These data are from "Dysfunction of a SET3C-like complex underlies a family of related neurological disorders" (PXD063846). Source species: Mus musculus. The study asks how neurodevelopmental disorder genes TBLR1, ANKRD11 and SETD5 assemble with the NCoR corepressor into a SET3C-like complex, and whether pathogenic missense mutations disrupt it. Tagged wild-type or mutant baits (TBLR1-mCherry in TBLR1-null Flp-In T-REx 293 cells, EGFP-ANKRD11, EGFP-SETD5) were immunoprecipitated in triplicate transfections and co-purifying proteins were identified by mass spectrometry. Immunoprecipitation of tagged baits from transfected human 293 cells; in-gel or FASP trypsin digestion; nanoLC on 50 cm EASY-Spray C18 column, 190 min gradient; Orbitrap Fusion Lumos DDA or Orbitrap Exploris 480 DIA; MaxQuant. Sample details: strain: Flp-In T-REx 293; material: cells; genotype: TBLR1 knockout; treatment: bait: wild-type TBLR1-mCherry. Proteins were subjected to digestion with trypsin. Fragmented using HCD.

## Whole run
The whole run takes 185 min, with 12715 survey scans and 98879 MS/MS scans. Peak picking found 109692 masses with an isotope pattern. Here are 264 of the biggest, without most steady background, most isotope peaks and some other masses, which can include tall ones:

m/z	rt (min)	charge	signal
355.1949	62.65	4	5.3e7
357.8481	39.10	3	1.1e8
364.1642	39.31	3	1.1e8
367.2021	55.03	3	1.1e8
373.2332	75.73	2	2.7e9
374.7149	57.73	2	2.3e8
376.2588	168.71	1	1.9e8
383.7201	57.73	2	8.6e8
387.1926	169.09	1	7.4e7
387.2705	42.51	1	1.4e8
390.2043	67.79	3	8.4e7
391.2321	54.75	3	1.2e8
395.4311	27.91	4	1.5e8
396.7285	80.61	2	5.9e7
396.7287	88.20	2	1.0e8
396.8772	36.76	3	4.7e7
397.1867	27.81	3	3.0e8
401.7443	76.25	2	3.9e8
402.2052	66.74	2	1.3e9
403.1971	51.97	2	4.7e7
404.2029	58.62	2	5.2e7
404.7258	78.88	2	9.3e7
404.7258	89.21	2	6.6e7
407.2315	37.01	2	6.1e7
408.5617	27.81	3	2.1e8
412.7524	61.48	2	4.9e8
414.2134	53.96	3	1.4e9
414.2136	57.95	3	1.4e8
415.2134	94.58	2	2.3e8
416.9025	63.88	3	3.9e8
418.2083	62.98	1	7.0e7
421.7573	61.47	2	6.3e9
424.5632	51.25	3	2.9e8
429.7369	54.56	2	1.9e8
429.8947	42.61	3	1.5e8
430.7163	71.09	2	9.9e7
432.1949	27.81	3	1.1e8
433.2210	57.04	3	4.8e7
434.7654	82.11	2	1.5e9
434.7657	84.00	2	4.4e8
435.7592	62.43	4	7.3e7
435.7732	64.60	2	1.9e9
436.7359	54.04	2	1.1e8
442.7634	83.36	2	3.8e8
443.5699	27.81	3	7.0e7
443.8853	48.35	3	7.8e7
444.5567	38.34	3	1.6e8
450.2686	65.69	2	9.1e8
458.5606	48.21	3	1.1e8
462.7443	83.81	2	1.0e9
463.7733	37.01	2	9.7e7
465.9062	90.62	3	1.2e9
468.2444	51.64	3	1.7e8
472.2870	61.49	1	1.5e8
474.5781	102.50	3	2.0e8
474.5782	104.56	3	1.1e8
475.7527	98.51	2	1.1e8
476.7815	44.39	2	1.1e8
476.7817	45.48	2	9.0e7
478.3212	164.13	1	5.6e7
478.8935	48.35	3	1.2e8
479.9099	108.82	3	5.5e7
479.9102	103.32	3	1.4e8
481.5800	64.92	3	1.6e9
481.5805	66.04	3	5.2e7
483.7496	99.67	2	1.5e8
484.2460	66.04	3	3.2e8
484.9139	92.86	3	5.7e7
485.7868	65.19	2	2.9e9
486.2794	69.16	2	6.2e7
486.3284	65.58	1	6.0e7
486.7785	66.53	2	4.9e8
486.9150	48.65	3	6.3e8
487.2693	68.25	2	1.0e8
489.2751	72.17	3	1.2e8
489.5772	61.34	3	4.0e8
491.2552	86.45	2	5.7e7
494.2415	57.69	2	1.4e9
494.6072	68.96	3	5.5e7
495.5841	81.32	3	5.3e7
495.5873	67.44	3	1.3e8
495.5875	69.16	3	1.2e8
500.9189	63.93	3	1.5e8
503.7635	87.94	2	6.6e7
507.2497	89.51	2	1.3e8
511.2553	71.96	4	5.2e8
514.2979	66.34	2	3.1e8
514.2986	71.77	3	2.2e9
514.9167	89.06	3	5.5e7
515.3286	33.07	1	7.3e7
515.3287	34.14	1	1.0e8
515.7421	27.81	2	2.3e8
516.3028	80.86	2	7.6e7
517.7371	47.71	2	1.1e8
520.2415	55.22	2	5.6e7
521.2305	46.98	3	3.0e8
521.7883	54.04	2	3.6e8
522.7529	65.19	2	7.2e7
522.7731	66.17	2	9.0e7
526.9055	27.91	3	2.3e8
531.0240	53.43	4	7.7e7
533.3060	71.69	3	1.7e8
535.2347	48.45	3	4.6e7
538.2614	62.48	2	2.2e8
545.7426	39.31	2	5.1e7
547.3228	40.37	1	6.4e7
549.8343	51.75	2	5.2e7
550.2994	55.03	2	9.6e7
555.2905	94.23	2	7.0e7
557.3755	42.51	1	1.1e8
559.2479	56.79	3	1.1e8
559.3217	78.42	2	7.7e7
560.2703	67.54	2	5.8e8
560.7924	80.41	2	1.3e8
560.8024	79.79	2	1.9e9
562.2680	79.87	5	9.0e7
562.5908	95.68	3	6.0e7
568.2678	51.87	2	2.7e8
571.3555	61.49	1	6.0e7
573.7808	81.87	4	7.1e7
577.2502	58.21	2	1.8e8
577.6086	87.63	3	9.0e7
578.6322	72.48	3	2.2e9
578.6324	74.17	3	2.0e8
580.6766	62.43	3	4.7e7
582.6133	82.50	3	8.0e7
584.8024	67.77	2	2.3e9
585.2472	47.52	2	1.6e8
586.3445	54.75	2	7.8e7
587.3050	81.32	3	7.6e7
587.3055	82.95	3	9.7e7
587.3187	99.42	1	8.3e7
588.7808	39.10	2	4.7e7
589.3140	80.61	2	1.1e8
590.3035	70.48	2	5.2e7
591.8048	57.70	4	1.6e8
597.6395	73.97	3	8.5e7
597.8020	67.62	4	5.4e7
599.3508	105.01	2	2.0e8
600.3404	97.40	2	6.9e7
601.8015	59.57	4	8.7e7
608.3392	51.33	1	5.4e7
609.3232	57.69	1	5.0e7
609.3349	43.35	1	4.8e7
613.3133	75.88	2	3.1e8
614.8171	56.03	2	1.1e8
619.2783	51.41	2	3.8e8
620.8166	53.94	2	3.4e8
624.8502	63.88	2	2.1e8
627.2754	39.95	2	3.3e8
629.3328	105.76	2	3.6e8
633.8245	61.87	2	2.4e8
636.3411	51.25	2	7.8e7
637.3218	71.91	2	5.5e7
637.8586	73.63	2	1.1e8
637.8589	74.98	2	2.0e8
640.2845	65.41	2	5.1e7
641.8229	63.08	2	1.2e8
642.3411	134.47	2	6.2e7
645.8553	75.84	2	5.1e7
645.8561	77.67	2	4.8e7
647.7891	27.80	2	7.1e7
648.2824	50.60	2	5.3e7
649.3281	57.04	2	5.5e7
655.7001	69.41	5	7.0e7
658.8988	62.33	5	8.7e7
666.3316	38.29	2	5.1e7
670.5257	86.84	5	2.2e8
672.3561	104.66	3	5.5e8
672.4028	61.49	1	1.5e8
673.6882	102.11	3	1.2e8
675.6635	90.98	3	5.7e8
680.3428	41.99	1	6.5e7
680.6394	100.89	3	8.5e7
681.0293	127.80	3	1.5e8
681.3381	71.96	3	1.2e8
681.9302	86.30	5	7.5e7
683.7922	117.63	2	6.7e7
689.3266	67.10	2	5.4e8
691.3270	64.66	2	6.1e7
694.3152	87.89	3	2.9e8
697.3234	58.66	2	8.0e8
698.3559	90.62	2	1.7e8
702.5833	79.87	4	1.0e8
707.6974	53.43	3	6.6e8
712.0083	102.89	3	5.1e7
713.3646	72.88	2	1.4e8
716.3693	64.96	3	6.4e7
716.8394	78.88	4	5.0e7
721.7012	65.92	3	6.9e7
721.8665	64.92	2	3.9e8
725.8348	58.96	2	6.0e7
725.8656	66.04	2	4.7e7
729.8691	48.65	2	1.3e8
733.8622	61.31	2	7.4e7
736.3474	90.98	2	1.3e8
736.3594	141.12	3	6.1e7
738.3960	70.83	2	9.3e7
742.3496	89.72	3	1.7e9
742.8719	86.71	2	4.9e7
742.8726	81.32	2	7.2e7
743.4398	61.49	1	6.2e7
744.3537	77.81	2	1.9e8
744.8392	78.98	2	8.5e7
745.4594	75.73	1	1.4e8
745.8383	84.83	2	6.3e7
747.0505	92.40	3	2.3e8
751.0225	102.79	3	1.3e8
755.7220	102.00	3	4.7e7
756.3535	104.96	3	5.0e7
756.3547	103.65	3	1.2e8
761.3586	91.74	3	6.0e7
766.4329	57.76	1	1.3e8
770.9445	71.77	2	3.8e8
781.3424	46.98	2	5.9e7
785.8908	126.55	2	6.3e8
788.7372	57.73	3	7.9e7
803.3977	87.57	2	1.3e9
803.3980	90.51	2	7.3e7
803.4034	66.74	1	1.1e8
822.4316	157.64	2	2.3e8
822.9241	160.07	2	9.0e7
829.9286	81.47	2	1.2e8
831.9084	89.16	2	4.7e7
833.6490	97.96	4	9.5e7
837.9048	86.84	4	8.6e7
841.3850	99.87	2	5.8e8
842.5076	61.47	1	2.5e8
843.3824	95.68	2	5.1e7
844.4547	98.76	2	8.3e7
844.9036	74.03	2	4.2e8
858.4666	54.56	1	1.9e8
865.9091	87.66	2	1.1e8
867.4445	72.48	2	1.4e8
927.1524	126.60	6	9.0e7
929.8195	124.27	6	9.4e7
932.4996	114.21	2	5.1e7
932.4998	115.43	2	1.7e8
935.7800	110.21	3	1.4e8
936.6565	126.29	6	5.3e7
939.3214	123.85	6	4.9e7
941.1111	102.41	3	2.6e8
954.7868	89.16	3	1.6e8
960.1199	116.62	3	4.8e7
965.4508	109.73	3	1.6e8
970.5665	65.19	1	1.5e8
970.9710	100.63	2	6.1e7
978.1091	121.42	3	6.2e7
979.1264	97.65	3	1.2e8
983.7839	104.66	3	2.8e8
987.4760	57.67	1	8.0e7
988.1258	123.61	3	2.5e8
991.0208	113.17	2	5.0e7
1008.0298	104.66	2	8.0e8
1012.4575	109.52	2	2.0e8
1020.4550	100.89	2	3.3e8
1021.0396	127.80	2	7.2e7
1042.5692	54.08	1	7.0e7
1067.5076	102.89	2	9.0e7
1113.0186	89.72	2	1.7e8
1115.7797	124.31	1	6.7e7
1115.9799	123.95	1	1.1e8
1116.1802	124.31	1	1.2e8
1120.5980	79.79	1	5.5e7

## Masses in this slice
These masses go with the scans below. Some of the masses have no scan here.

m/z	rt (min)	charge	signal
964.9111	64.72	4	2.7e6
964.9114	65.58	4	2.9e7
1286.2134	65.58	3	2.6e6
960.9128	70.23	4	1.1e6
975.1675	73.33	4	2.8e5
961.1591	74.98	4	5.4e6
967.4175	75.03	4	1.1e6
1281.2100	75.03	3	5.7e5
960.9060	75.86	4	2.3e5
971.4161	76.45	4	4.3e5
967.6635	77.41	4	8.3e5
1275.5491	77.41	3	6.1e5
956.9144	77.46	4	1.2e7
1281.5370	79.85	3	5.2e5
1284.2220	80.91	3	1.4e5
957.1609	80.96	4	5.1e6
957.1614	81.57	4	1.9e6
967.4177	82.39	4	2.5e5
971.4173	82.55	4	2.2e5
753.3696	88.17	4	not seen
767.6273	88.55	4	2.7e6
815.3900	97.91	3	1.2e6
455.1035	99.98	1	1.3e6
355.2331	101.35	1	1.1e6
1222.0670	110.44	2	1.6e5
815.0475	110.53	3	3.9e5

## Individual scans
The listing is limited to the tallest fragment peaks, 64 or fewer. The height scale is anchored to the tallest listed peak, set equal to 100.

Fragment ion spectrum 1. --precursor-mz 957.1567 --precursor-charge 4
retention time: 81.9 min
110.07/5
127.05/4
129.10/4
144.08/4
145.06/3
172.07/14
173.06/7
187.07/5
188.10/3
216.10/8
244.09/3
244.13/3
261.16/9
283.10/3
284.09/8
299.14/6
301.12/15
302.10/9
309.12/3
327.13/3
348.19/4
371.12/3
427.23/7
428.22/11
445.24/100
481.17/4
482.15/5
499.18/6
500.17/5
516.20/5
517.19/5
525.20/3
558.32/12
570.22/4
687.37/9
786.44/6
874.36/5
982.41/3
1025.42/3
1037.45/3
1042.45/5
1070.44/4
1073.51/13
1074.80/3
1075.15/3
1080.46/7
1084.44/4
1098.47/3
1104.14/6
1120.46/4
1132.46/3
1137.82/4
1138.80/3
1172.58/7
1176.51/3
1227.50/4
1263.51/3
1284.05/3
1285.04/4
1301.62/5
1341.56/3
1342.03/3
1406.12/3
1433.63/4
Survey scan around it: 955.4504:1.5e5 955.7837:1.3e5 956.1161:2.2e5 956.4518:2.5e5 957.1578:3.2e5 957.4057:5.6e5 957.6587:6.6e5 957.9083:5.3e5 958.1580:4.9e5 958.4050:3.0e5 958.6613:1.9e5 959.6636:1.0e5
Best match: N(+0.98)GENTANGEENGAHTIANNHTDMMEVDGDVEIPSNK (very weak, 35%); alternatively NGENTANGEEN(+0.98)GAHTIANNHTDMMEVDGDVEIPSNK (very weak, 15%); alternatively NGENTAN(+0.98)GEENGAHTIANNHTDMMEVDGDVEIPSNK (very weak, 15%); alternatively NGEN(+0.98)TANGEENGAHTIANNHTDMMEVDGDVEIPSNK (very weak, 5%); alternatively other (very weak, 30%)
Too few site-determining ions to place the modification firmly.
Peak annotations (first sequence): imm H at 110.07, y1-H2O at 129.10, internal-NG-CO at 144.08, a2 at 145.06, internal-NG at 172.07, b2 at 173.06, internal-GE at 187.07, internal-NT-CO at 188.10, internal-NT at 216.10, internal-EN at 244.09, y2-NH3 at 244.13, y2 at 261.16, internal-GEN-H2O at 283.10, b3-H2O at 284.09, internal-PSN at 299.14, internal-GEN at 301.12, b3 at 302.10, y3 at 348.19, y4-H2O at 427.23, y4-NH3 at 428.22, y4 at 445.24, b5-H2O at 499.18, b5-NH3 at 500.17, b5 at 517.19, y5 at 558.32, b6-H2O at 570.22, y6 at 687.37, y7 at 786.44, y10 at 1073.51, y11 at 1172.58, y12 at 1301.62

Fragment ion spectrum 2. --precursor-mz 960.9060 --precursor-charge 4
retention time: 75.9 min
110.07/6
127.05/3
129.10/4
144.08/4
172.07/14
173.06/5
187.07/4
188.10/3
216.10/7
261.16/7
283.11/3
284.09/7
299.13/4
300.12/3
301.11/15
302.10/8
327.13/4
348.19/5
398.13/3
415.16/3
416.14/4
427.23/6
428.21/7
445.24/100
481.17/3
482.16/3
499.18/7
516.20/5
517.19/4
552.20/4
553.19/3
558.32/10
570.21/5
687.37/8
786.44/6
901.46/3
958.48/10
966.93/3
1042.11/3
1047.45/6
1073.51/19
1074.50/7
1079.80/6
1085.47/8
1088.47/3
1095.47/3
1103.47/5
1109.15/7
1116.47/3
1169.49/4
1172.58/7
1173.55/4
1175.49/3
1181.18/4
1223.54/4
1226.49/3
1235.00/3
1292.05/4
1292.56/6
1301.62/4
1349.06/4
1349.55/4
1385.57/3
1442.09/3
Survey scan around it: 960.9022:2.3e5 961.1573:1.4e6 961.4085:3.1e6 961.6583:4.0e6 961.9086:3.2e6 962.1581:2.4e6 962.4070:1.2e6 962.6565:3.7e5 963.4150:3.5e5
Best match: NGENTANGEENGAHTIANNHTDM(+15.99)MEVDGDVEIPSNK (weak, 50%); alternatively NGENTANGEENGAHTIANNHTDMM(+15.99)EVDGDVEIPSNK (weak, 40%)
Too few site-determining ions to place the modification firmly.
Peak annotations (first sequence): imm H at 110.07, y1-H2O at 129.10, a2 at 144.08, b2 at 172.07, internal-DG at 173.06, internal-GE at 187.07, internal-NT-CO at 188.10, internal-NT at 216.10, y2 at 261.16, b3-H2O at 283.11, b3-NH3 at 284.09, internal-PSN at 299.13, b3 at 301.11, y3 at 348.19, b4-NH3 at 398.13, b4 at 415.16, y4-H2O at 427.23, y4-NH3 at 428.21, y4 at 445.24, b5-NH3 at 499.18, y5 at 558.32, b6-NH3 at 570.21, y6 at 687.37, y7 at 786.44, y8 at 901.46, y9 at 958.48, y17^2 at 966.93, y29^3 at 1047.45, y10 at 1073.51, y30^3 at 1085.47, y31^3 at 1109.15, y20^2 at 1116.47, y11 at 1172.58, y22^2 at 1223.54, y12 at 1301.62, b27^2 at 1442.09

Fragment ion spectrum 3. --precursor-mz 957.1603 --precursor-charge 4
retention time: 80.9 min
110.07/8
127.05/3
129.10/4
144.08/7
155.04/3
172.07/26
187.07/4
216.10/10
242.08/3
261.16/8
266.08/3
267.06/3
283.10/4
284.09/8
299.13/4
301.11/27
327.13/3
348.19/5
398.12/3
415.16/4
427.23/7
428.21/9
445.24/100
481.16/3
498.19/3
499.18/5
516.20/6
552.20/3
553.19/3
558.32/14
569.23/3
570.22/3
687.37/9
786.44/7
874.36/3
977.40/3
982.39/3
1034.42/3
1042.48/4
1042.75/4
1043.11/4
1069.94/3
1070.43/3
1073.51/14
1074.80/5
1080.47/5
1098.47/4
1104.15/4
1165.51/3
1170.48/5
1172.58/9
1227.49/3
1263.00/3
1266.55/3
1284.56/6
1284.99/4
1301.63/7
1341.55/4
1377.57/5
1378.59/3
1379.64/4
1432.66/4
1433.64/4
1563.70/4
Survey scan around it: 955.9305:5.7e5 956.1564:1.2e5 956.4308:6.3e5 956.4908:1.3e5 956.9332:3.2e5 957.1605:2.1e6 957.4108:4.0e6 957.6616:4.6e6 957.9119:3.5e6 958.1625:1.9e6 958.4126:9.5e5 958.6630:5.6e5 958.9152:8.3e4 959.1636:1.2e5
Best match: NGENTANGEEN(+0.98)GAHTIANNHTDMMEVDGDVEIPSNK (very weak, 25%); alternatively NGENTANGEENGAHTIANN(+0.98)HTDMMEVDGDVEIPSNK (very weak, 20%); alternatively NGENTANGEENGAHTIAN(+0.98)NHTDMMEVDGDVEIPSNK (very weak, 20%); alternatively NGENTAN(+0.98)GEENGAHTIANNHTDMMEVDGDVEIPSNK (very weak, 20%); alternatively other (very weak, 15%)
Too few site-determining ions to place the modification firmly.
Peak annotations (first sequence): imm H at 110.07, y1-H2O at 129.10, a2 at 144.08, b2-NH3 at 155.04, b2 at 172.07, internal-GE at 187.07, internal-NT at 216.10, y2 at 261.16, b3-H2O at 283.10, b3-NH3 at 284.09, internal-PSN at 299.13, b3 at 301.11, y3 at 348.19, b4 at 415.16, y4-H2O at 427.23, y4-NH3 at 428.21, y4 at 445.24, b5-H2O at 498.19, b5-NH3 at 499.18, b5 at 516.20, y5 at 558.32, b6-H2O at 569.23, b6-NH3 at 570.22, y6 at 687.37, y7 at 786.44, y10 at 1073.51, y30^3 at 1080.47, y31^3 at 1104.15, y11 at 1172.58, b24^2 at 1263.00, y12 at 1301.63, y13 at 1432.66, y14 at 1563.70

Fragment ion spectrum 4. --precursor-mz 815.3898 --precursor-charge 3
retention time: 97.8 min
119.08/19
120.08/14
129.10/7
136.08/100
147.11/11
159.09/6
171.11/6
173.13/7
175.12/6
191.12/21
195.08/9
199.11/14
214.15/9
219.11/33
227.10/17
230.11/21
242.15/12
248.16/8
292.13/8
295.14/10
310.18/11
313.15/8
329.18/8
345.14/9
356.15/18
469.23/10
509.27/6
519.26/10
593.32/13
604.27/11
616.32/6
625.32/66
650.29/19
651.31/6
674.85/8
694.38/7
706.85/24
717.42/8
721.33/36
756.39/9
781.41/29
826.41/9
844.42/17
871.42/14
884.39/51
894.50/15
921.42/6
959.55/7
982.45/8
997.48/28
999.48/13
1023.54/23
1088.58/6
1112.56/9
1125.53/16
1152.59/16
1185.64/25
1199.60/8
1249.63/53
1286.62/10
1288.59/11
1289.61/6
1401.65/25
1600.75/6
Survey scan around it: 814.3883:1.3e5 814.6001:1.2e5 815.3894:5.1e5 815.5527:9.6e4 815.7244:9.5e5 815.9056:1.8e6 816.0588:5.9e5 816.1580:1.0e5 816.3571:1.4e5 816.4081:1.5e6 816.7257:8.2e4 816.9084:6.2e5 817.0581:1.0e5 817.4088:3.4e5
Best match: QLSPTPGYPSQYQLYAMENTR (very strong, 99%)
Peak annotations: imm Y at 136.08, y1 at 175.12, a2 at 214.15, b2 at 242.15, internal-PSQ-H2O at 295.14, internal-PSQ at 313.15, b3 at 329.18, internal-ENT at 345.14, b5-H2O at 509.27, internal-PSQYQ at 604.27, y5 at 650.29, y6 at 721.33, b8-H2O at 826.41, b8 at 844.42, y7 at 884.39, y8 at 997.48, y9 at 1125.53, y10 at 1288.59, y13 at 1600.75

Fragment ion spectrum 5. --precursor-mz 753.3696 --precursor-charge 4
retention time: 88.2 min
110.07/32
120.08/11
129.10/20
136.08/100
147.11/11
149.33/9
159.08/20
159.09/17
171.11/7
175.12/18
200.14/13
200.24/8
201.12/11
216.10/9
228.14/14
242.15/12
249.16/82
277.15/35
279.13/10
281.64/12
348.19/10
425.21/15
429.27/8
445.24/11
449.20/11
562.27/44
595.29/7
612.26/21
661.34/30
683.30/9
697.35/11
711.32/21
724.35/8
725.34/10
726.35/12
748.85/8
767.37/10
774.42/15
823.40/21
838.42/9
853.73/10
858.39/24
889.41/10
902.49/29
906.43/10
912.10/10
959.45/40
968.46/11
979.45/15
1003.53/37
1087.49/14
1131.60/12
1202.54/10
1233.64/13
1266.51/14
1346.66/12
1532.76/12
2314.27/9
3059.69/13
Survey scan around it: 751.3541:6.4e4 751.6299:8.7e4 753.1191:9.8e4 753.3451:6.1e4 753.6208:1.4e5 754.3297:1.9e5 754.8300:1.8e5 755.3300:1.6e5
Best match: YLASGSFDKC(+57.02)VHIWNTQTGALVHSYR (very strong, 99%)
Peak annotations: imm H at 110.07, imm F at 120.08, imm Y at 136.08, internal-AS at 159.08, imm W at 159.09, y1 at 175.12, internal-NT at 216.10, internal-GAL at 242.15, a2 at 249.16, b2 at 277.15, y4^2 at 281.64, b3 at 348.19, y3 at 425.21, y4 at 562.27, y5 at 661.34, b7 at 726.35, y6 at 774.42, y8 at 902.49, y24^3 at 912.10, y9 at 1003.53, y10 at 1131.60, y13 at 1532.76

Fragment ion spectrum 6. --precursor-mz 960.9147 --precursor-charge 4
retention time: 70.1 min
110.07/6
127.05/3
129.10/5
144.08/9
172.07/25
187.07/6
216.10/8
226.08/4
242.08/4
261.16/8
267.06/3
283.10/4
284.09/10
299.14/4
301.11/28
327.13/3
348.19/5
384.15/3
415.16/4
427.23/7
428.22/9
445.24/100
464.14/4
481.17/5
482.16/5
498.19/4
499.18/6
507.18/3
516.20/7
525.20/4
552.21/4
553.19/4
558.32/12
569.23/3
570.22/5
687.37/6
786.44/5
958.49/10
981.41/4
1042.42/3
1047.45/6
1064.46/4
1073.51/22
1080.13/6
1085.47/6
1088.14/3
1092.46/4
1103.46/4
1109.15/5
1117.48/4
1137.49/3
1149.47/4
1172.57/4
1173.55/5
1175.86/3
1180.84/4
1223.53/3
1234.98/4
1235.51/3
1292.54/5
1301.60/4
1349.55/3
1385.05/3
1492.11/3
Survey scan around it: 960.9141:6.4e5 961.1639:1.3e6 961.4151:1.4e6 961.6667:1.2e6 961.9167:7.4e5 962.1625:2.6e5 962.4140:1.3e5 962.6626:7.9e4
Best match: NGENTANGEENGAHTIANNHTDMM(+15.99)EVDGDVEIPSNK (weak, 45%); alternatively NGENTANGEENGAHTIANNHTDM(+15.99)MEVDGDVEIPSNK (weak, 45%)
Too few site-determining ions to place the modification firmly.
Peak annotations (first sequence): imm H at 110.07, y1-H2O at 129.10, a2 at 144.08, b2 at 172.07, internal-GE at 187.07, internal-NT at 216.10, y2 at 261.16, b3-H2O at 283.10, b3-NH3 at 284.09, internal-PSN at 299.14, b3 at 301.11, y3 at 348.19, b4 at 415.16, y4-H2O at 427.23, y4-NH3 at 428.22, y4 at 445.24, b5-H2O at 498.19, b5-NH3 at 499.18, b5 at 516.20, y5 at 558.32, b6-H2O at 569.23, y6 at 687.37, y7 at 786.44, y9 at 958.49, y29^3 at 1047.45, y10 at 1073.51, y30^3 at 1085.47, y31^3 at 1109.15, y11 at 1172.57, y33^3 at 1180.84

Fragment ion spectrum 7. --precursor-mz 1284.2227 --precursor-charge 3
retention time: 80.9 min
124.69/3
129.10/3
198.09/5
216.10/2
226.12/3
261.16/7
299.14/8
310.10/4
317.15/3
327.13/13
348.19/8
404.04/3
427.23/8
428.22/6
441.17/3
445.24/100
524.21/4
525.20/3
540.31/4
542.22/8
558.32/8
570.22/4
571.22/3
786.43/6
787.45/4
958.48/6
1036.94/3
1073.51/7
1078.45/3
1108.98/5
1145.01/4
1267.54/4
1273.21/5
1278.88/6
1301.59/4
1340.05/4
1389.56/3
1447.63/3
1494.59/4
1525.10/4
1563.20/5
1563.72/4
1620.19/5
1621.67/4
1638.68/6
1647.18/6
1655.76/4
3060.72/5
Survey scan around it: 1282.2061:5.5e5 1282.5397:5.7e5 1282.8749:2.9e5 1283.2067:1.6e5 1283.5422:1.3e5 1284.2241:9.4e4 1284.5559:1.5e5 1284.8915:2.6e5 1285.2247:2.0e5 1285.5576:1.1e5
Best match: (+26.02)-NGENTANGEENGAHTIANNHTDMMEVDGDVEIPSNK (weak, 40%); alternatively other (weak, 60%)
Peak annotations: y1-H2O at 129.10, b2 at 198.09, internal-NT at 216.10, y2 at 261.16, a3 at 299.14, b3-NH3 at 310.10, b3 at 327.13, y3 at 348.19, y4-H2O at 427.23, y4-NH3 at 428.22, b4 at 441.17, y4 at 445.24, b5-H2O at 524.21, b5-NH3 at 525.20, y5-H2O at 540.31, b5 at 542.22, y5 at 558.32, y7 at 786.43, y9 at 958.48, y10 at 1073.51, b21-NH3^2 at 1078.45, b25^2 at 1340.05, b26^2 at 1389.56, y14 at 1563.72, b31^2 at 1647.18

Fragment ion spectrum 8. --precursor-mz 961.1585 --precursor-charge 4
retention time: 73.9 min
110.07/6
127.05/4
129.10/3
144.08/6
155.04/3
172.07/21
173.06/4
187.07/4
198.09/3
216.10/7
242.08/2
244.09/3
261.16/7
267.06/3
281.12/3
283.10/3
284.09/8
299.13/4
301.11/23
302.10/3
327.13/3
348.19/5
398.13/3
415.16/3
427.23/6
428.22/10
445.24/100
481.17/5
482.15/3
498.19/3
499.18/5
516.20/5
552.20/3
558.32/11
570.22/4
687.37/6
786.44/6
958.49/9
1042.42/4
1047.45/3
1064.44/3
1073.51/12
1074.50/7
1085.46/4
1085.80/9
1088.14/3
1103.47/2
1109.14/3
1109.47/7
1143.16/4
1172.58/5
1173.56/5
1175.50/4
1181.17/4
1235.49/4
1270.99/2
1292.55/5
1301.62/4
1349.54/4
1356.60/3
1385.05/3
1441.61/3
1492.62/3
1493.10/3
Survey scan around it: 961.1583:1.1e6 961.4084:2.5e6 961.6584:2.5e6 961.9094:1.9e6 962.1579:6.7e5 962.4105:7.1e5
Best match: NGENTANGEEN(+0.98)GAHTIANNHTDM(+15.99)MEVDGDVEIPSNK (very weak, 20%); alternatively NGENTAN(+0.98)GEENGAHTIANNHTDM(+15.99)MEVDGDVEIPSNK (very weak, 15%); alternatively NGENTANGEENGAHTIANN(+0.98)HTDM(+15.99)MEVDGDVEIPSNK (very weak, 15%); alternatively NGENTANGEENGAHTIAN(+0.98)NHTDM(+15.99)MEVDGDVEIPSNK (very weak, 15%); alternatively other (very weak, 35%)
Too few site-determining ions to place the modification firmly.
Peak annotations (first sequence): imm H at 110.07, y1-H2O at 129.10, a2 at 144.08, b2-NH3 at 155.04, b2 at 172.07, internal-N(+0.98)G at 173.06, internal-GE at 187.07, internal-NT-H2O at 198.09, internal-NT at 216.10, internal-EN at 244.09, y2 at 261.16, internal-PSN-H2O at 281.12, b3-H2O at 283.10, b3-NH3 at 284.09, internal-PSN at 299.13, b3 at 301.11, y3 at 348.19, b4-NH3 at 398.13, b4 at 415.16, y4-H2O at 427.23, y4-NH3 at 428.22, y4 at 445.24, b5-H2O at 498.19, b5-NH3 at 499.18, b5 at 516.20, y5 at 558.32, b6-NH3 at 570.22, y6 at 687.37, y7 at 786.44, y9 at 958.49, y10 at 1073.51, y30^3 at 1085.80, y31^3 at 1109.47, y32^3 at 1143.16, y11 at 1172.58, y33^3 at 1181.17, b24^2 at 1270.99, y12 at 1301.62, b26^2 at 1385.05

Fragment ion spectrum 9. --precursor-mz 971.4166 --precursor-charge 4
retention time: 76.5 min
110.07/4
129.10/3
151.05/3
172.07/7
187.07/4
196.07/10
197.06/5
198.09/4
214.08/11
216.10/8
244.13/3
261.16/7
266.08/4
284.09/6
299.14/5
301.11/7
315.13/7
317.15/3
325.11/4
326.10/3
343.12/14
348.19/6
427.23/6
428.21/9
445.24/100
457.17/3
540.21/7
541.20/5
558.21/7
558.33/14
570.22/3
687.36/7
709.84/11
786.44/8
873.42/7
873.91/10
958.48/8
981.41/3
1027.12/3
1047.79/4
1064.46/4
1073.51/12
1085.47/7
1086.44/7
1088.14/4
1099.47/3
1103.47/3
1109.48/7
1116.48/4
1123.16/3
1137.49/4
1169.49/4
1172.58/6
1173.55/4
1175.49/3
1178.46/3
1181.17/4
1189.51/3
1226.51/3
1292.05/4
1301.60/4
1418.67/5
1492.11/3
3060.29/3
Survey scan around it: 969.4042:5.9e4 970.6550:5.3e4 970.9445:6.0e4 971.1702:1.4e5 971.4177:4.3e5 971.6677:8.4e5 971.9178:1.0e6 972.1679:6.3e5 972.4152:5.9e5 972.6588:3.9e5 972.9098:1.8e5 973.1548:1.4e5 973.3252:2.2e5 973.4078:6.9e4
Best match: (+42.01)-NGENTANGEENGAHTIANNHTDM(+15.99)MEVDGDVEIPSNK (very weak, 20%); alternatively (+42.01)-NGENTANGEENGAHTIANNHTDMM(+15.99)EVDGDVEIPSNK (very weak, 15%); alternatively other (moderate, 65%)
Too few site-determining ions to place the modification firmly.
Peak annotations (first sequence): imm H at 110.07, y1-H2O at 129.10, internal-NG at 172.07, internal-GE at 187.07, b2-H2O at 196.07, b2-NH3 at 197.06, internal-NT-H2O at 198.09, b2 at 214.08, internal-NT at 216.10, y2-NH3 at 244.13, y2 at 261.16, internal-PSN at 299.14, internal-GEN at 301.11, a3 at 315.13, b3-H2O at 325.11, b3-NH3 at 326.10, b3 at 343.12, y3 at 348.19, y4-H2O at 427.23, y4-NH3 at 428.21, y4 at 445.24, b4 at 457.17, b5-H2O at 540.21, b5 at 558.21, y5 at 558.33, y6 at 687.36, y7 at 786.44, y9 at 958.48, y10 at 1073.51, y30^3 at 1085.47, y20^2 at 1116.48, y11 at 1172.58

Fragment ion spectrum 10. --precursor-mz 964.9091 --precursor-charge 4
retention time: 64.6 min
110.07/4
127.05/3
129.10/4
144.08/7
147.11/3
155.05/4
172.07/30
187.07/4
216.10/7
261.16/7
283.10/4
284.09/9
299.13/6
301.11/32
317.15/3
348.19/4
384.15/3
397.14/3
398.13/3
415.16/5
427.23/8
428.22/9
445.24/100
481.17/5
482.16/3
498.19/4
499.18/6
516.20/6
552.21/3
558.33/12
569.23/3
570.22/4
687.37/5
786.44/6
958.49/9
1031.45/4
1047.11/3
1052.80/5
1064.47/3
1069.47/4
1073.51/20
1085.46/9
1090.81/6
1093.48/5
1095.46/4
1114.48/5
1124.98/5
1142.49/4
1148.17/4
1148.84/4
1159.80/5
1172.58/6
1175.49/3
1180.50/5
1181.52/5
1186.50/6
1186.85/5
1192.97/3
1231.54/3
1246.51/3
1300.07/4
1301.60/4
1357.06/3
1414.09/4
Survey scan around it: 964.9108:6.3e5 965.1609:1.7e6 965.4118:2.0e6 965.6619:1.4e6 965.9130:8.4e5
Best match: NGENTANGEENGAHTIANNHTDM(+15.99)M(+15.99)EVDGDVEIPSNK (very strong, 98%)
Peak annotations: imm H at 110.07, y1-H2O at 129.10, a2 at 144.08, y1 at 147.11, b2-NH3 at 155.05, b2 at 172.07, internal-GE at 187.07, internal-NT at 216.10, y2 at 261.16, b3-H2O at 283.10, b3-NH3 at 284.09, internal-PSN at 299.13, b3 at 301.11, y3 at 348.19, b4-H2O at 397.14, b4-NH3 at 398.13, b4 at 415.16, y4-H2O at 427.23, y4-NH3 at 428.22, y4 at 445.24, b5-H2O at 498.19, b5-NH3 at 499.18, b5 at 516.20, y5 at 558.33, b6-H2O at 569.23, b6-NH3 at 570.22, y6 at 687.37, y7 at 786.44, y9 at 958.49, y29^3 at 1052.80, y10 at 1073.51, y30^3 at 1090.81, y31^3 at 1114.48, y32^3 at 1148.17, y11 at 1172.58, y22^2 at 1231.54, y23^2 at 1300.07

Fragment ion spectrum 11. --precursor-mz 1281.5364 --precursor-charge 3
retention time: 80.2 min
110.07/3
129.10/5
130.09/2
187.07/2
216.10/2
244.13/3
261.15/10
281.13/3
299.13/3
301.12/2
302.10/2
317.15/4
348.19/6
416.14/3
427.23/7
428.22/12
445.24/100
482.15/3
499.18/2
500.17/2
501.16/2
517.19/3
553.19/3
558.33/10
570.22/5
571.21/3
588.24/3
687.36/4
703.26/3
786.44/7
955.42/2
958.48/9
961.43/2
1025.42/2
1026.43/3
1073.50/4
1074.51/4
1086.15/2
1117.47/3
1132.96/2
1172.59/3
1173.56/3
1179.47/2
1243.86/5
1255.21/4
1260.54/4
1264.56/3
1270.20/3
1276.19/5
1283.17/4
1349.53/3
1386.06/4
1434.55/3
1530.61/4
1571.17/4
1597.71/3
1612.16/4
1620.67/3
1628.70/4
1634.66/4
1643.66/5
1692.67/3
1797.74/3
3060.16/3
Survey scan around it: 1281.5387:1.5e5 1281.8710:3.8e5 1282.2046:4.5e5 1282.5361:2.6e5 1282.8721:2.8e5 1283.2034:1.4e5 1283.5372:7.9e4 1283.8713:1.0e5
Best match: N(+0.98)GENTANGEENGAHTIANNHTDM(+15.99)MEVDGDVEIPSNK isolated at M+1 (strong, 85%); alternatively other (very weak, 15%)
Peak annotations: imm H at 110.07, y1-H2O at 129.10, y1-NH3 at 130.09, internal-GE at 187.07, internal-NT at 216.10, y2-NH3 at 244.13, y2 at 261.15, internal-PSN-H2O at 281.13, internal-PSN at 299.13, b3 at 302.10, y3 at 348.19, b4 at 416.14, y4-H2O at 427.23, y4-NH3 at 428.22, y4 at 445.24, b5-H2O at 499.18, b5-NH3 at 500.17, b5 at 517.19, y5 at 558.33, b6-H2O at 570.22, b6-NH3 at 571.21, b6 at 588.24, y6 at 687.36, y7 at 786.44, b19^2 at 955.42, y9 at 958.48, y10 at 1073.50, y10 isotope at 1074.51, y11 at 1172.59

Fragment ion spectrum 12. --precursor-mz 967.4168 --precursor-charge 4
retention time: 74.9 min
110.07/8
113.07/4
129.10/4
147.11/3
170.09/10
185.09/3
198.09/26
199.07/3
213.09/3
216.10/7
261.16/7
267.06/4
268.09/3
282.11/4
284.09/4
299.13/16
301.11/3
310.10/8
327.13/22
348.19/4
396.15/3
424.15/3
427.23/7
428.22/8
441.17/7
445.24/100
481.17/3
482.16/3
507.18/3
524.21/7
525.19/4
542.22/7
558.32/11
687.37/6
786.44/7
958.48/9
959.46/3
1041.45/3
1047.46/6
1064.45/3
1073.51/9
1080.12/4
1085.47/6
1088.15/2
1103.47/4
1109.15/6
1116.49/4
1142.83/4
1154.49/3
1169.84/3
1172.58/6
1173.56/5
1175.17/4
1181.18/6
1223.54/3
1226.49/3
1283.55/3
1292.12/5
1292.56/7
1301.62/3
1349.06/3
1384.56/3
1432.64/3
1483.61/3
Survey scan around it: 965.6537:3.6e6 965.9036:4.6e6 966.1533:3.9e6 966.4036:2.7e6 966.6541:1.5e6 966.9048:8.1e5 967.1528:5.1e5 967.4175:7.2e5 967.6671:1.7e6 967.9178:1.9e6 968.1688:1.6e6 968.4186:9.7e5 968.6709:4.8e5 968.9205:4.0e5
Against scan 10, the neutral mass is about 10.03 Da heavier. Shared peaks include scan 10's y3, y4, y5, y6, y7, y9, y10 and y11.
Best match: (+26.02)-NGENTANGEENGAHTIANNHTDM(+15.99)MEVDGDVEIPSNK (weak, 55%); alternatively (+26.02)-NGENTANGEENGAHTIANNHTDMM(+15.99)EVDGDVEIPSNK (very weak, 30%); alternatively other (very weak, 15%)
Too few site-determining ions to place the modification firmly.
Peak annotations (first sequence): imm H at 110.07, a1 at 113.07, y1-H2O at 129.10, y1 at 147.11, a2 at 170.09, internal-PS at 185.09, b2 at 198.09, internal-NT at 216.10, y2 at 261.16, a3 at 299.13, internal-GEN at 301.11, b3-NH3 at 310.10, b3 at 327.13, y3 at 348.19, b4-NH3 at 424.15, y4-H2O at 427.23, y4-NH3 at 428.22, b4 at 441.17, y4 at 445.24, b5-H2O at 524.21, b5-NH3 at 525.19, b5 at 542.22, y5 at 558.32, y6 at 687.37, y7 at 786.44, y9 at 958.48, y29^3 at 1047.46, y10 at 1073.51, y30^3 at 1085.47, y31^3 at 1109.15, y20^2 at 1116.49, y32^3 at 1142.83, y11 at 1172.58, y22^2 at 1223.54, y23-NH3^2 at 1283.55, y12 at 1301.62, b28^2 at 1483.61

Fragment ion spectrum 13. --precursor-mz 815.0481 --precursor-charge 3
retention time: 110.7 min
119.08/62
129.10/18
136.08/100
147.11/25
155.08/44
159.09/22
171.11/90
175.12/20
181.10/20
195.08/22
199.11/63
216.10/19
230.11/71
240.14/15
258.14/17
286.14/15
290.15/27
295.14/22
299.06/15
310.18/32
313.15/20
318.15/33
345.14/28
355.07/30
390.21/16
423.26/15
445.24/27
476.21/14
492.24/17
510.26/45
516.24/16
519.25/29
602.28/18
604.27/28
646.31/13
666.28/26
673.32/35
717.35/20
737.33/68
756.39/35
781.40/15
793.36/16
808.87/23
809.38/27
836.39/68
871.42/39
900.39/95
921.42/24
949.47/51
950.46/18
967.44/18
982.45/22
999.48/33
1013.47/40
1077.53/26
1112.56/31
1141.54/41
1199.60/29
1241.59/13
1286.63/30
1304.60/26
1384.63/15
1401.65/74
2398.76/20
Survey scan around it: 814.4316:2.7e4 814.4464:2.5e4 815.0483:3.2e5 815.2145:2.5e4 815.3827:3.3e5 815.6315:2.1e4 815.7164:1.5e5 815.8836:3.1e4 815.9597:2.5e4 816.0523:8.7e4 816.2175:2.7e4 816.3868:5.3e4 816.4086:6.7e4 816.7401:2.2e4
Best match: (-17.03)-QLSPTPGYPSQYQLYAM(+15.99)ENTR (very strong, 99%)
Peak annotations: imm Y at 136.08, y1 at 175.12, internal-SPT at 286.14, internal-PSQ-H2O at 295.14, internal-PSQ at 313.15, internal-PGY at 318.15, internal-ENT at 345.14, y3 at 390.21, internal-YPSQ at 476.21, b5-H2O at 492.24, b5 at 510.26, internal-PTPGY at 516.24, y4 at 519.25, internal-PSQYQ at 604.27, b7-H2O at 646.31, y5 at 666.28, y6 at 737.33, y13^2 at 808.87, p-NH3^3 at 809.38, y7-CH4SO at 836.39, y7 at 900.39, y8-CH4SO at 949.47, y16^2 at 967.44, y8 at 1013.47, y9-CH4SO at 1077.53, y9 at 1141.54, y10 at 1304.60

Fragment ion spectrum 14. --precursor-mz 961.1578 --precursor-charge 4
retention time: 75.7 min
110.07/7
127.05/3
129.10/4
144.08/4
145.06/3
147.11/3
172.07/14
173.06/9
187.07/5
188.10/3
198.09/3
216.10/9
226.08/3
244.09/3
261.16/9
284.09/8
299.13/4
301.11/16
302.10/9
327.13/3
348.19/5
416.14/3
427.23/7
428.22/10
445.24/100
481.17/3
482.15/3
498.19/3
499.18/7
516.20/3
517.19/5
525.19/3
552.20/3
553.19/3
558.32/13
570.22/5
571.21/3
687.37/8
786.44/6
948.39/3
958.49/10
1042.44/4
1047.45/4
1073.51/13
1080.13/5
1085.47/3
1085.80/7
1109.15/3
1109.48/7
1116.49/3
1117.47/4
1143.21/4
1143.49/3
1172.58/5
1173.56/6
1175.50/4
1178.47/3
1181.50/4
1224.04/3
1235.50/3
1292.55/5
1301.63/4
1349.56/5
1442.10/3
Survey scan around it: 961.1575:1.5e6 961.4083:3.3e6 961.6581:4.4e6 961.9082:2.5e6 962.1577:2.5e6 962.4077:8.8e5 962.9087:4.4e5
Relative to scan 10, this peptide measures about 15.01 Da lighter. Shared peaks include scan 10's y3, y4, y5, y6, y7, y9, y10 and y11.
Best match: N(+0.98)GENTANGEENGAHTIANNHTDM(+15.99)MEVDGDVEIPSNK (strong, 85%); alternatively NGEN(+0.98)TANGEENGAHTIANNHTDM(+15.99)MEVDGDVEIPSNK (very weak, 5%)
Too few site-determining ions to place the modification firmly.
Peak annotations (first sequence): imm H at 110.07, y1-H2O at 129.10, internal-NG-CO at 144.08, a2 at 145.06, y1 at 147.11, internal-NG at 172.07, b2 at 173.06, internal-GE at 187.07, internal-NT-CO at 188.10, internal-NT-H2O at 198.09, internal-NT at 216.10, internal-EN-H2O at 226.08, internal-EN at 244.09, y2 at 261.16, b3-H2O at 284.09, internal-PSN at 299.13, internal-GEN at 301.11, b3 at 302.10, y3 at 348.19, b4 at 416.14, y4-H2O at 427.23, y4-NH3 at 428.22, y4 at 445.24, b5-H2O at 499.18, b5 at 517.19, y5 at 558.32, b6-H2O at 570.22, y6 at 687.37, y7 at 786.44, y9 at 958.49, y29^3 at 1047.45, y10 at 1073.51, y30^3 at 1085.47, y30^3 isotope at 1085.80, y31^3 at 1109.15, y31^3 isotope at 1109.48, y20^2 at 1116.49, y11 at 1172.58, y12 at 1301.63

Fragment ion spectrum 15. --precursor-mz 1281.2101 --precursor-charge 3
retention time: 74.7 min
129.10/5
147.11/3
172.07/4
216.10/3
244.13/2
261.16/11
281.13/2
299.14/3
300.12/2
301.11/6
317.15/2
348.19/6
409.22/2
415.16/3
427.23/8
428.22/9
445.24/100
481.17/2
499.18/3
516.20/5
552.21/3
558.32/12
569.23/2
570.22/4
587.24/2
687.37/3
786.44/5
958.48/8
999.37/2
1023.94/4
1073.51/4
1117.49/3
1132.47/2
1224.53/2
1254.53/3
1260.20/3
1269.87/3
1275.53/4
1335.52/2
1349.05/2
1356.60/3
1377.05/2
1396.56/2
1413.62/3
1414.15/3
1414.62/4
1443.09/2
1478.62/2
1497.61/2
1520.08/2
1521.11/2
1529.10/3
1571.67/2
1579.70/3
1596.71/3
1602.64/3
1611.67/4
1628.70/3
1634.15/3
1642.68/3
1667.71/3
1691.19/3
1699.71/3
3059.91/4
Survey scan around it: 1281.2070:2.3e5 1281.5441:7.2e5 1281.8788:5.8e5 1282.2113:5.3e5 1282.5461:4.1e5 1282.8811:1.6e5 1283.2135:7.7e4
Best match: NGENTANGEEN(+0.98)GAHTIANNHTDMM(+15.99)EVDGDVEIPSNK (very weak, 30%); alternatively NGENTANGEENGAHTIAN(+0.98)NHTDM(+15.99)MEVDGDVEIPSNK (very weak, 25%); alternatively NGENTANGEENGAHTIAN(+0.98)NHTDMM(+15.99)EVDGDVEIPSNK (very weak, 25%); alternatively NGENTANGEENGAHTIANN(+0.98)HTDMM(+15.99)EVDGDVEIPSNK (very weak, 5%)
Too few site-determining ions to place the modification firmly.
Peak annotations (first sequence): y1-H2O at 129.10, y1 at 147.11, b2 at 172.07, internal-NT at 216.10, y2-NH3 at 244.13, y2 at 261.16, internal-PSN-H2O at 281.13, internal-PSN at 299.14, b3 at 301.11, y3 at 348.19, b4 at 415.16, y4-H2O at 427.23, y4-NH3 at 428.22, y4 at 445.24, b5-NH3 at 499.18, b5 at 516.20, y5 at 558.32, b6-H2O at 569.23, b6-NH3 at 570.22, b6 at 587.24, y6 at 687.37, y7 at 786.44, y9 at 958.48, b10-NH3 at 999.37, b20^2 at 1023.94, y10 at 1073.51, p-NH3^3 at 1275.53, b25^2 at 1335.52, y26^2 at 1413.62, b29-NH3^2 at 1520.08, y14 at 1579.70, b31-NH3^2 at 1634.15

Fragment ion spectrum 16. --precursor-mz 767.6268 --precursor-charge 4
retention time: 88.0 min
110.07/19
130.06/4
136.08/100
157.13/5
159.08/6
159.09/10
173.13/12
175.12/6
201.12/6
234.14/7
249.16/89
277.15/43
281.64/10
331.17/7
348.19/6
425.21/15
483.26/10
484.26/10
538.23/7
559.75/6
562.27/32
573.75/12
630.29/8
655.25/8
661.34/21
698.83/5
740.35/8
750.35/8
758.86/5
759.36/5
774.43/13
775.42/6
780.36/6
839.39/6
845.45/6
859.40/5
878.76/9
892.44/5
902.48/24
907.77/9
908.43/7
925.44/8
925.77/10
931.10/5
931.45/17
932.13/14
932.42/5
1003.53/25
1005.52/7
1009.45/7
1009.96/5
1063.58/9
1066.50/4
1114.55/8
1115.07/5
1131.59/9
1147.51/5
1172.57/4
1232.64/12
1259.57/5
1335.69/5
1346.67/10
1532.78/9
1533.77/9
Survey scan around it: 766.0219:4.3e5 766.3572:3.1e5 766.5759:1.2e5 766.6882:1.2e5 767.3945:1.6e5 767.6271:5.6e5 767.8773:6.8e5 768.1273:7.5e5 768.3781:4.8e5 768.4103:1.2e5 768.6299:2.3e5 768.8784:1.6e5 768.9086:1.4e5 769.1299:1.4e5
Best match: YLASGSFDKC(+57.02)VH(+57.02)IWNTQTGALVHSYR (very weak, 35%); alternatively YLASGSFDK(+57.02)C(+57.02)VHIWNTQTGALVHSYR (very weak, 30%); alternatively YLASGSFD(+57.02)KC(+57.02)VHIWNTQTGALVHSYR (very weak, 10%); alternatively other (very weak, 25%)
Too few site-determining ions to place the modification firmly.
Peak annotations (first sequence): imm H at 110.07, imm Y at 136.08, internal-AS at 159.08, imm W at 159.09, y1 at 175.12, a2 at 249.16, b2 at 277.15, y4^2 at 281.64, y5^2 at 331.17, b3 at 348.19, y3 at 425.21, y4 at 562.27, y5 at 661.34, b13-H2O^2 at 759.36, y6 at 774.43, y8 at 902.48, y9 at 1003.53, y10-NH3 at 1114.55, y10 at 1131.59, y11 at 1232.64, y12 at 1346.67, y13 at 1532.78, y13 isotope at 1533.77

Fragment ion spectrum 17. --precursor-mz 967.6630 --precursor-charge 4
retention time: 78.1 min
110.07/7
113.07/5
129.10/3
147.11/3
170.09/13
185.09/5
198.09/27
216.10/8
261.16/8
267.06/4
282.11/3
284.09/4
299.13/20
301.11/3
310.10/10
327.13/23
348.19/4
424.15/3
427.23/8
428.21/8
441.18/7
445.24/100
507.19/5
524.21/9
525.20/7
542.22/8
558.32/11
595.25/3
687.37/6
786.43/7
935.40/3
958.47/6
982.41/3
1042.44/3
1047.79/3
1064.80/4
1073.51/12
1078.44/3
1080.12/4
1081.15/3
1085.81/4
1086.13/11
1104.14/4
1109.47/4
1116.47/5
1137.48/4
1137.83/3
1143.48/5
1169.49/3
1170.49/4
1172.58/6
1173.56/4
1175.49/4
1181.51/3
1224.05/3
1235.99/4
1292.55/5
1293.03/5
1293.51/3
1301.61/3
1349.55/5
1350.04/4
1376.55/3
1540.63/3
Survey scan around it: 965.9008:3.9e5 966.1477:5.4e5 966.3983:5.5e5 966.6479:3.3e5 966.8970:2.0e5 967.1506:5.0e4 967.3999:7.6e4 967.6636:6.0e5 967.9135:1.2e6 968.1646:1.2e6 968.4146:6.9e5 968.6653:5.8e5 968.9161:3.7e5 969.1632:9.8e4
Best match: unassigned

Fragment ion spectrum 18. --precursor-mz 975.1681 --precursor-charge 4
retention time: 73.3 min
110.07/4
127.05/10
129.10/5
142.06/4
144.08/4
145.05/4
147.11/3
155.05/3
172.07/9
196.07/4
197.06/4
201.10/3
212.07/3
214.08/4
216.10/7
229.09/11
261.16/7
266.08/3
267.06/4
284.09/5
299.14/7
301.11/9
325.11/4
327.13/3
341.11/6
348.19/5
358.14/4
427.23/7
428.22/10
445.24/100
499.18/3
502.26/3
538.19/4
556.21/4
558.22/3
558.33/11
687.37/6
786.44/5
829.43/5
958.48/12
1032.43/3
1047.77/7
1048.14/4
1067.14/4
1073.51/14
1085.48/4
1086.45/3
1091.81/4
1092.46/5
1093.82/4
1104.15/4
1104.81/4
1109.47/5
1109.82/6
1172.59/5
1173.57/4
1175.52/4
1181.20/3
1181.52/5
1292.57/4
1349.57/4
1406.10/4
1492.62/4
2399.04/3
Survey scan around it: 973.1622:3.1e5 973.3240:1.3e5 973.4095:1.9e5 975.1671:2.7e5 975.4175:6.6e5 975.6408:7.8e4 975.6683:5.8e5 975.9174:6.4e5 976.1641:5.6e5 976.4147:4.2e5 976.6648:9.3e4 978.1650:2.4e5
Best match: unknown

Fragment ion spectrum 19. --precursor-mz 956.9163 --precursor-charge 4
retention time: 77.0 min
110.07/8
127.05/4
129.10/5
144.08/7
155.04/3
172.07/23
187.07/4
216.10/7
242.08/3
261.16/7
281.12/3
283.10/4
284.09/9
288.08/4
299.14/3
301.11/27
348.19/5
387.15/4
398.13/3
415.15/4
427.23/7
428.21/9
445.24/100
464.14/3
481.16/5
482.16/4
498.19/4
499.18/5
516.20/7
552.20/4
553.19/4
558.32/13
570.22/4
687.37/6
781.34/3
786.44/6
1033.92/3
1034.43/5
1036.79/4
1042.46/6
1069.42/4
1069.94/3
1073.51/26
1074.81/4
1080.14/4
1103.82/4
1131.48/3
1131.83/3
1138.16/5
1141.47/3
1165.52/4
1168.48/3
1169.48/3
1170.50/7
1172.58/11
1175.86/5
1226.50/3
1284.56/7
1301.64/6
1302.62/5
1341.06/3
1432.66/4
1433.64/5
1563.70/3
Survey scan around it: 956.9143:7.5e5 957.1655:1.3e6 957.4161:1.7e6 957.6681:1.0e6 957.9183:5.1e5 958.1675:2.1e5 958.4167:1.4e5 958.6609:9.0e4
Relative to scan 10, this peptide measures about 31.97 Da lighter. Shared peaks include that scan's y2, y3, y4, y5, y6, y7, y10 and y11. Shifted by that mass, divided by the ion's charge: scan 10's y30^3 to 1080.14, y31^3 to 1103.82.
Best match: NGENTANGEENGAHTIANNHTDMMEVDGDVEIPSNK (strong, 90%)
Peak annotations: imm H at 110.07, y1-H2O at 129.10, a2 at 144.08, b2-NH3 at 155.04, b2 at 172.07, internal-GE at 187.07, internal-NT at 216.10, y2 at 261.16, internal-PSN-H2O at 281.12, b3-H2O at 283.10, b3-NH3 at 284.09, internal-DGD at 288.08, internal-PSN at 299.14, b3 at 301.11, y3 at 348.19, internal-VDGD at 387.15, b4-NH3 at 398.13, b4 at 415.15, y4-H2O at 427.23, y4-NH3 at 428.21, y4 at 445.24, b5-H2O at 498.19, b5-NH3 at 499.18, y5 at 558.32, b6-NH3 at 570.22, y6 at 687.37, y7 at 786.44, y10 at 1073.51, y30^3 at 1080.14, y31^3 at 1103.82, b22^2 at 1131.48, y11 at 1172.58, y13 at 1432.66, y14 at 1563.70

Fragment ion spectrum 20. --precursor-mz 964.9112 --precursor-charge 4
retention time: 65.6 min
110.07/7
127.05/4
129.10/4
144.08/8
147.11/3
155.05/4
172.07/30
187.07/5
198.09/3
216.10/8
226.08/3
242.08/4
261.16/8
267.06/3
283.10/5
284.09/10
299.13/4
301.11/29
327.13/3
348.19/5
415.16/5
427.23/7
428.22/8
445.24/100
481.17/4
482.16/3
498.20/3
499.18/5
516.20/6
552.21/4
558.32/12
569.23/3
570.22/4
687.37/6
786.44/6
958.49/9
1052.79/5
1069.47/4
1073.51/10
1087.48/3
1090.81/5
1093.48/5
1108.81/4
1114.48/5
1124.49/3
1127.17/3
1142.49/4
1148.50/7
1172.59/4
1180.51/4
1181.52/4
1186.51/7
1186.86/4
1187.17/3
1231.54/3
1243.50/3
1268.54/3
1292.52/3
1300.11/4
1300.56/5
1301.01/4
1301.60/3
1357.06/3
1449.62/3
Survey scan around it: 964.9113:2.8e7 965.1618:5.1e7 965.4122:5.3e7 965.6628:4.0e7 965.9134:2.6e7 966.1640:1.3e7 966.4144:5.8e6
Same precursor as scan 10. The peaks in common include that scan's y7, y9, y10, y11, y22^2, y29^3, y30^3 and y31^3.
Best match: NGENTANGEENGAHTIANNHTDM(+15.99)M(+15.99)EVDGDVEIPSNK (very strong, 98%)
Peak annotations: imm H at 110.07, y1-H2O at 129.10, a2 at 144.08, y1 at 147.11, b2-NH3 at 155.05, b2 at 172.07, internal-GE at 187.07, internal-NT-H2O at 198.09, internal-NT at 216.10, y2 at 261.16, b3-H2O at 283.10, b3-NH3 at 284.09, internal-PSN at 299.13, b3 at 301.11, y3 at 348.19, b4 at 415.16, y4-H2O at 427.23, y4-NH3 at 428.22, y4 at 445.24, b5-H2O at 498.20, b5-NH3 at 499.18, b5 at 516.20, y5 at 558.32, b6-H2O at 569.23, b6-NH3 at 570.22, y6 at 687.37, y7 at 786.44, y9 at 958.49, y29^3 at 1052.79, y10 at 1073.51, y30^3 at 1090.81, y31^3 at 1114.48, y11 at 1172.59, y22^2 at 1231.54

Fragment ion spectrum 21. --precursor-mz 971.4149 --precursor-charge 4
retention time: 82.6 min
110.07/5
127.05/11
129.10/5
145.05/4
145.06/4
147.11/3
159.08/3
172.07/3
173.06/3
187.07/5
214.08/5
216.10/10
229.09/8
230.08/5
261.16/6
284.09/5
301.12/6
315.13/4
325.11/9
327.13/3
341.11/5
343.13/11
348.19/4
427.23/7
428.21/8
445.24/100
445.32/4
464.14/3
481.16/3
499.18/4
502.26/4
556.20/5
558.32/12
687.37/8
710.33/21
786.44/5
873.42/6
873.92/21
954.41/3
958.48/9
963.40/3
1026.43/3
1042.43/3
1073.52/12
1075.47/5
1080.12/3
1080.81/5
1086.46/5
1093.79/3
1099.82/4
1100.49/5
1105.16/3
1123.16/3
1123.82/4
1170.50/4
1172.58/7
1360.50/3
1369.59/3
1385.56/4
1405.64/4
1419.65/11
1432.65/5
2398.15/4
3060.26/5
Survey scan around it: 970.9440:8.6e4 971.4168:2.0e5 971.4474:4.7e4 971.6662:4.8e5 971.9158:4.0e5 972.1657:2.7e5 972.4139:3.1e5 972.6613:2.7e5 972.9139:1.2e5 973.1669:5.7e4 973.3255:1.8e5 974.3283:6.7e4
Best match: unknown

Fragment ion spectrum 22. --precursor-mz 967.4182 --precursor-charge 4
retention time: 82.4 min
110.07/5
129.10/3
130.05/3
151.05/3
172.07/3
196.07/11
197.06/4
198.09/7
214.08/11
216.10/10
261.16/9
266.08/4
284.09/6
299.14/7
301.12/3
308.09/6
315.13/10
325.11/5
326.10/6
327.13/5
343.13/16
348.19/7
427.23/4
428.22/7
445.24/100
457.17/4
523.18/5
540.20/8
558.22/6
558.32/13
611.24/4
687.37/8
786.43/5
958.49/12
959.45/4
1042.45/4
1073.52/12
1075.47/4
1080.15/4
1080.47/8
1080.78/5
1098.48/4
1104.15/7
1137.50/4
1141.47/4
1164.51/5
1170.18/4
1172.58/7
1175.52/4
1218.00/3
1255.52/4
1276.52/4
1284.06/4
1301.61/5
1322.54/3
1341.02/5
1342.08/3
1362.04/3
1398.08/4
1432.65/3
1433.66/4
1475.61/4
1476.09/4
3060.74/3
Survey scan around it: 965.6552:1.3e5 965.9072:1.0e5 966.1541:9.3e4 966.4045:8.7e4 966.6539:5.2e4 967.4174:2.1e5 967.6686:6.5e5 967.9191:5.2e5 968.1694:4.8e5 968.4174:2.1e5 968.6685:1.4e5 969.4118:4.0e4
Best match: (+42.01)-NGENTANGEENGAHTIANNHTDMMEVDGDVEIPSNK (very weak, 35%); alternatively other (moderate, 65%)
Peak annotations: imm H at 110.07, y1-H2O at 129.10, b2-H2O at 196.07, b2-NH3 at 197.06, internal-NT-H2O at 198.09, b2 at 214.08, internal-NT at 216.10, y2 at 261.16, internal-PSN at 299.14, internal-GEN at 301.12, a3 at 315.13, b3-H2O at 325.11, b3-NH3 at 326.10, b3 at 343.13, y3 at 348.19, y4-H2O at 427.23, y4-NH3 at 428.22, y4 at 445.24, b4 at 457.17, b5-H2O at 540.20, b5 at 558.22, y5 at 558.32, b6-H2O at 611.24, y6 at 687.37, y7 at 786.43, y9 at 958.49, y10 at 1073.52, y30^3 at 1080.15, y32^3 at 1137.50, b32^3 at 1141.47, y11 at 1172.58, y33^3 at 1175.52, b23^2 at 1218.00, y23^2 at 1284.06, y12 at 1301.61, y13 at 1432.65, y13 isotope at 1433.66

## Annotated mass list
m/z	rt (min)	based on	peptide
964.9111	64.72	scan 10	NGENTANGEENGAHTIANNHTDM(+15.99)M(+15.99)EVDGDVEIPSNK
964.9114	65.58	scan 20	NGENTANGEENGAHTIANNHTDM(+15.99)M(+15.99)EVDGDVEIPSNK
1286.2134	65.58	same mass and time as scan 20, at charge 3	NGENTANGEENGAHTIANNHTDM(+15.99)M(+15.99)EVDGDVEIPSNK
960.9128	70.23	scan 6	NGENTANGEENGAHTIANNHTDMM(+15.99)EVDGDVEIPSNK (site uncertain)
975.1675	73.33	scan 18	unknown
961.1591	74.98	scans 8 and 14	N(+0.98)GENTANGEENGAHTIANNHTDM(+15.99)MEVDGDVEIPSNK (site uncertain)
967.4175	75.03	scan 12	(+26.02)-NGENTANGEENGAHTIANNHTDM(+15.99)MEVDGDVEIPSNK (site uncertain)
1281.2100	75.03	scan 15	NGENTANGEEN(+0.98)GAHTIANNHTDMM(+15.99)EVDGDVEIPSNK (site uncertain)
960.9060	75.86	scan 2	NGENTANGEENGAHTIANNHTDM(+15.99)MEVDGDVEIPSNK (site uncertain)
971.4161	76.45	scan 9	(+42.01)-NGENTANGEENGAHTIANNHTDM(+15.99)MEVDGDVEIPSNK (only a guess)
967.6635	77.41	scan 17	unknown
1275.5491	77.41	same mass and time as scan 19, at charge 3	NGENTANGEENGAHTIANNHTDMMEVDGDVEIPSNK
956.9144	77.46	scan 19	NGENTANGEENGAHTIANNHTDMMEVDGDVEIPSNK
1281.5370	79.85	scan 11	N(+0.98)GENTANGEENGAHTIANNHTDM(+15.99)MEVDGDVEIPSNK isolated at M+1
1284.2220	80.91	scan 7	(+26.02)-NGENTANGEENGAHTIANNHTDMMEVDGDVEIPSNK (only a guess)
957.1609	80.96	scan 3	NGENTANGEEN(+0.98)GAHTIANNHTDMMEVDGDVEIPSNK (site uncertain)
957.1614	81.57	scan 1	N(+0.98)GENTANGEENGAHTIANNHTDMMEVDGDVEIPSNK (only a guess)
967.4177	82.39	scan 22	(+42.01)-NGENTANGEENGAHTIANNHTDMMEVDGDVEIPSNK (only a guess)
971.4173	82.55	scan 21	unknown
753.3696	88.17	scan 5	YLASGSFDKC(+57.02)VHIWNTQTGALVHSYR
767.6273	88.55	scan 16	YLASGSFDKC(+57.02)VH(+57.02)IWNTQTGALVHSYR (only a guess)
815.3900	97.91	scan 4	QLSPTPGYPSQYQLYAMENTR
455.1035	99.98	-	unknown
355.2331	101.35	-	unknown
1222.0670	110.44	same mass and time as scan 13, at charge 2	(-17.03)-QLSPTPGYPSQYQLYAM(+15.99)ENTR
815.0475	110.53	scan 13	(-17.03)-QLSPTPGYPSQYQLYAM(+15.99)ENTR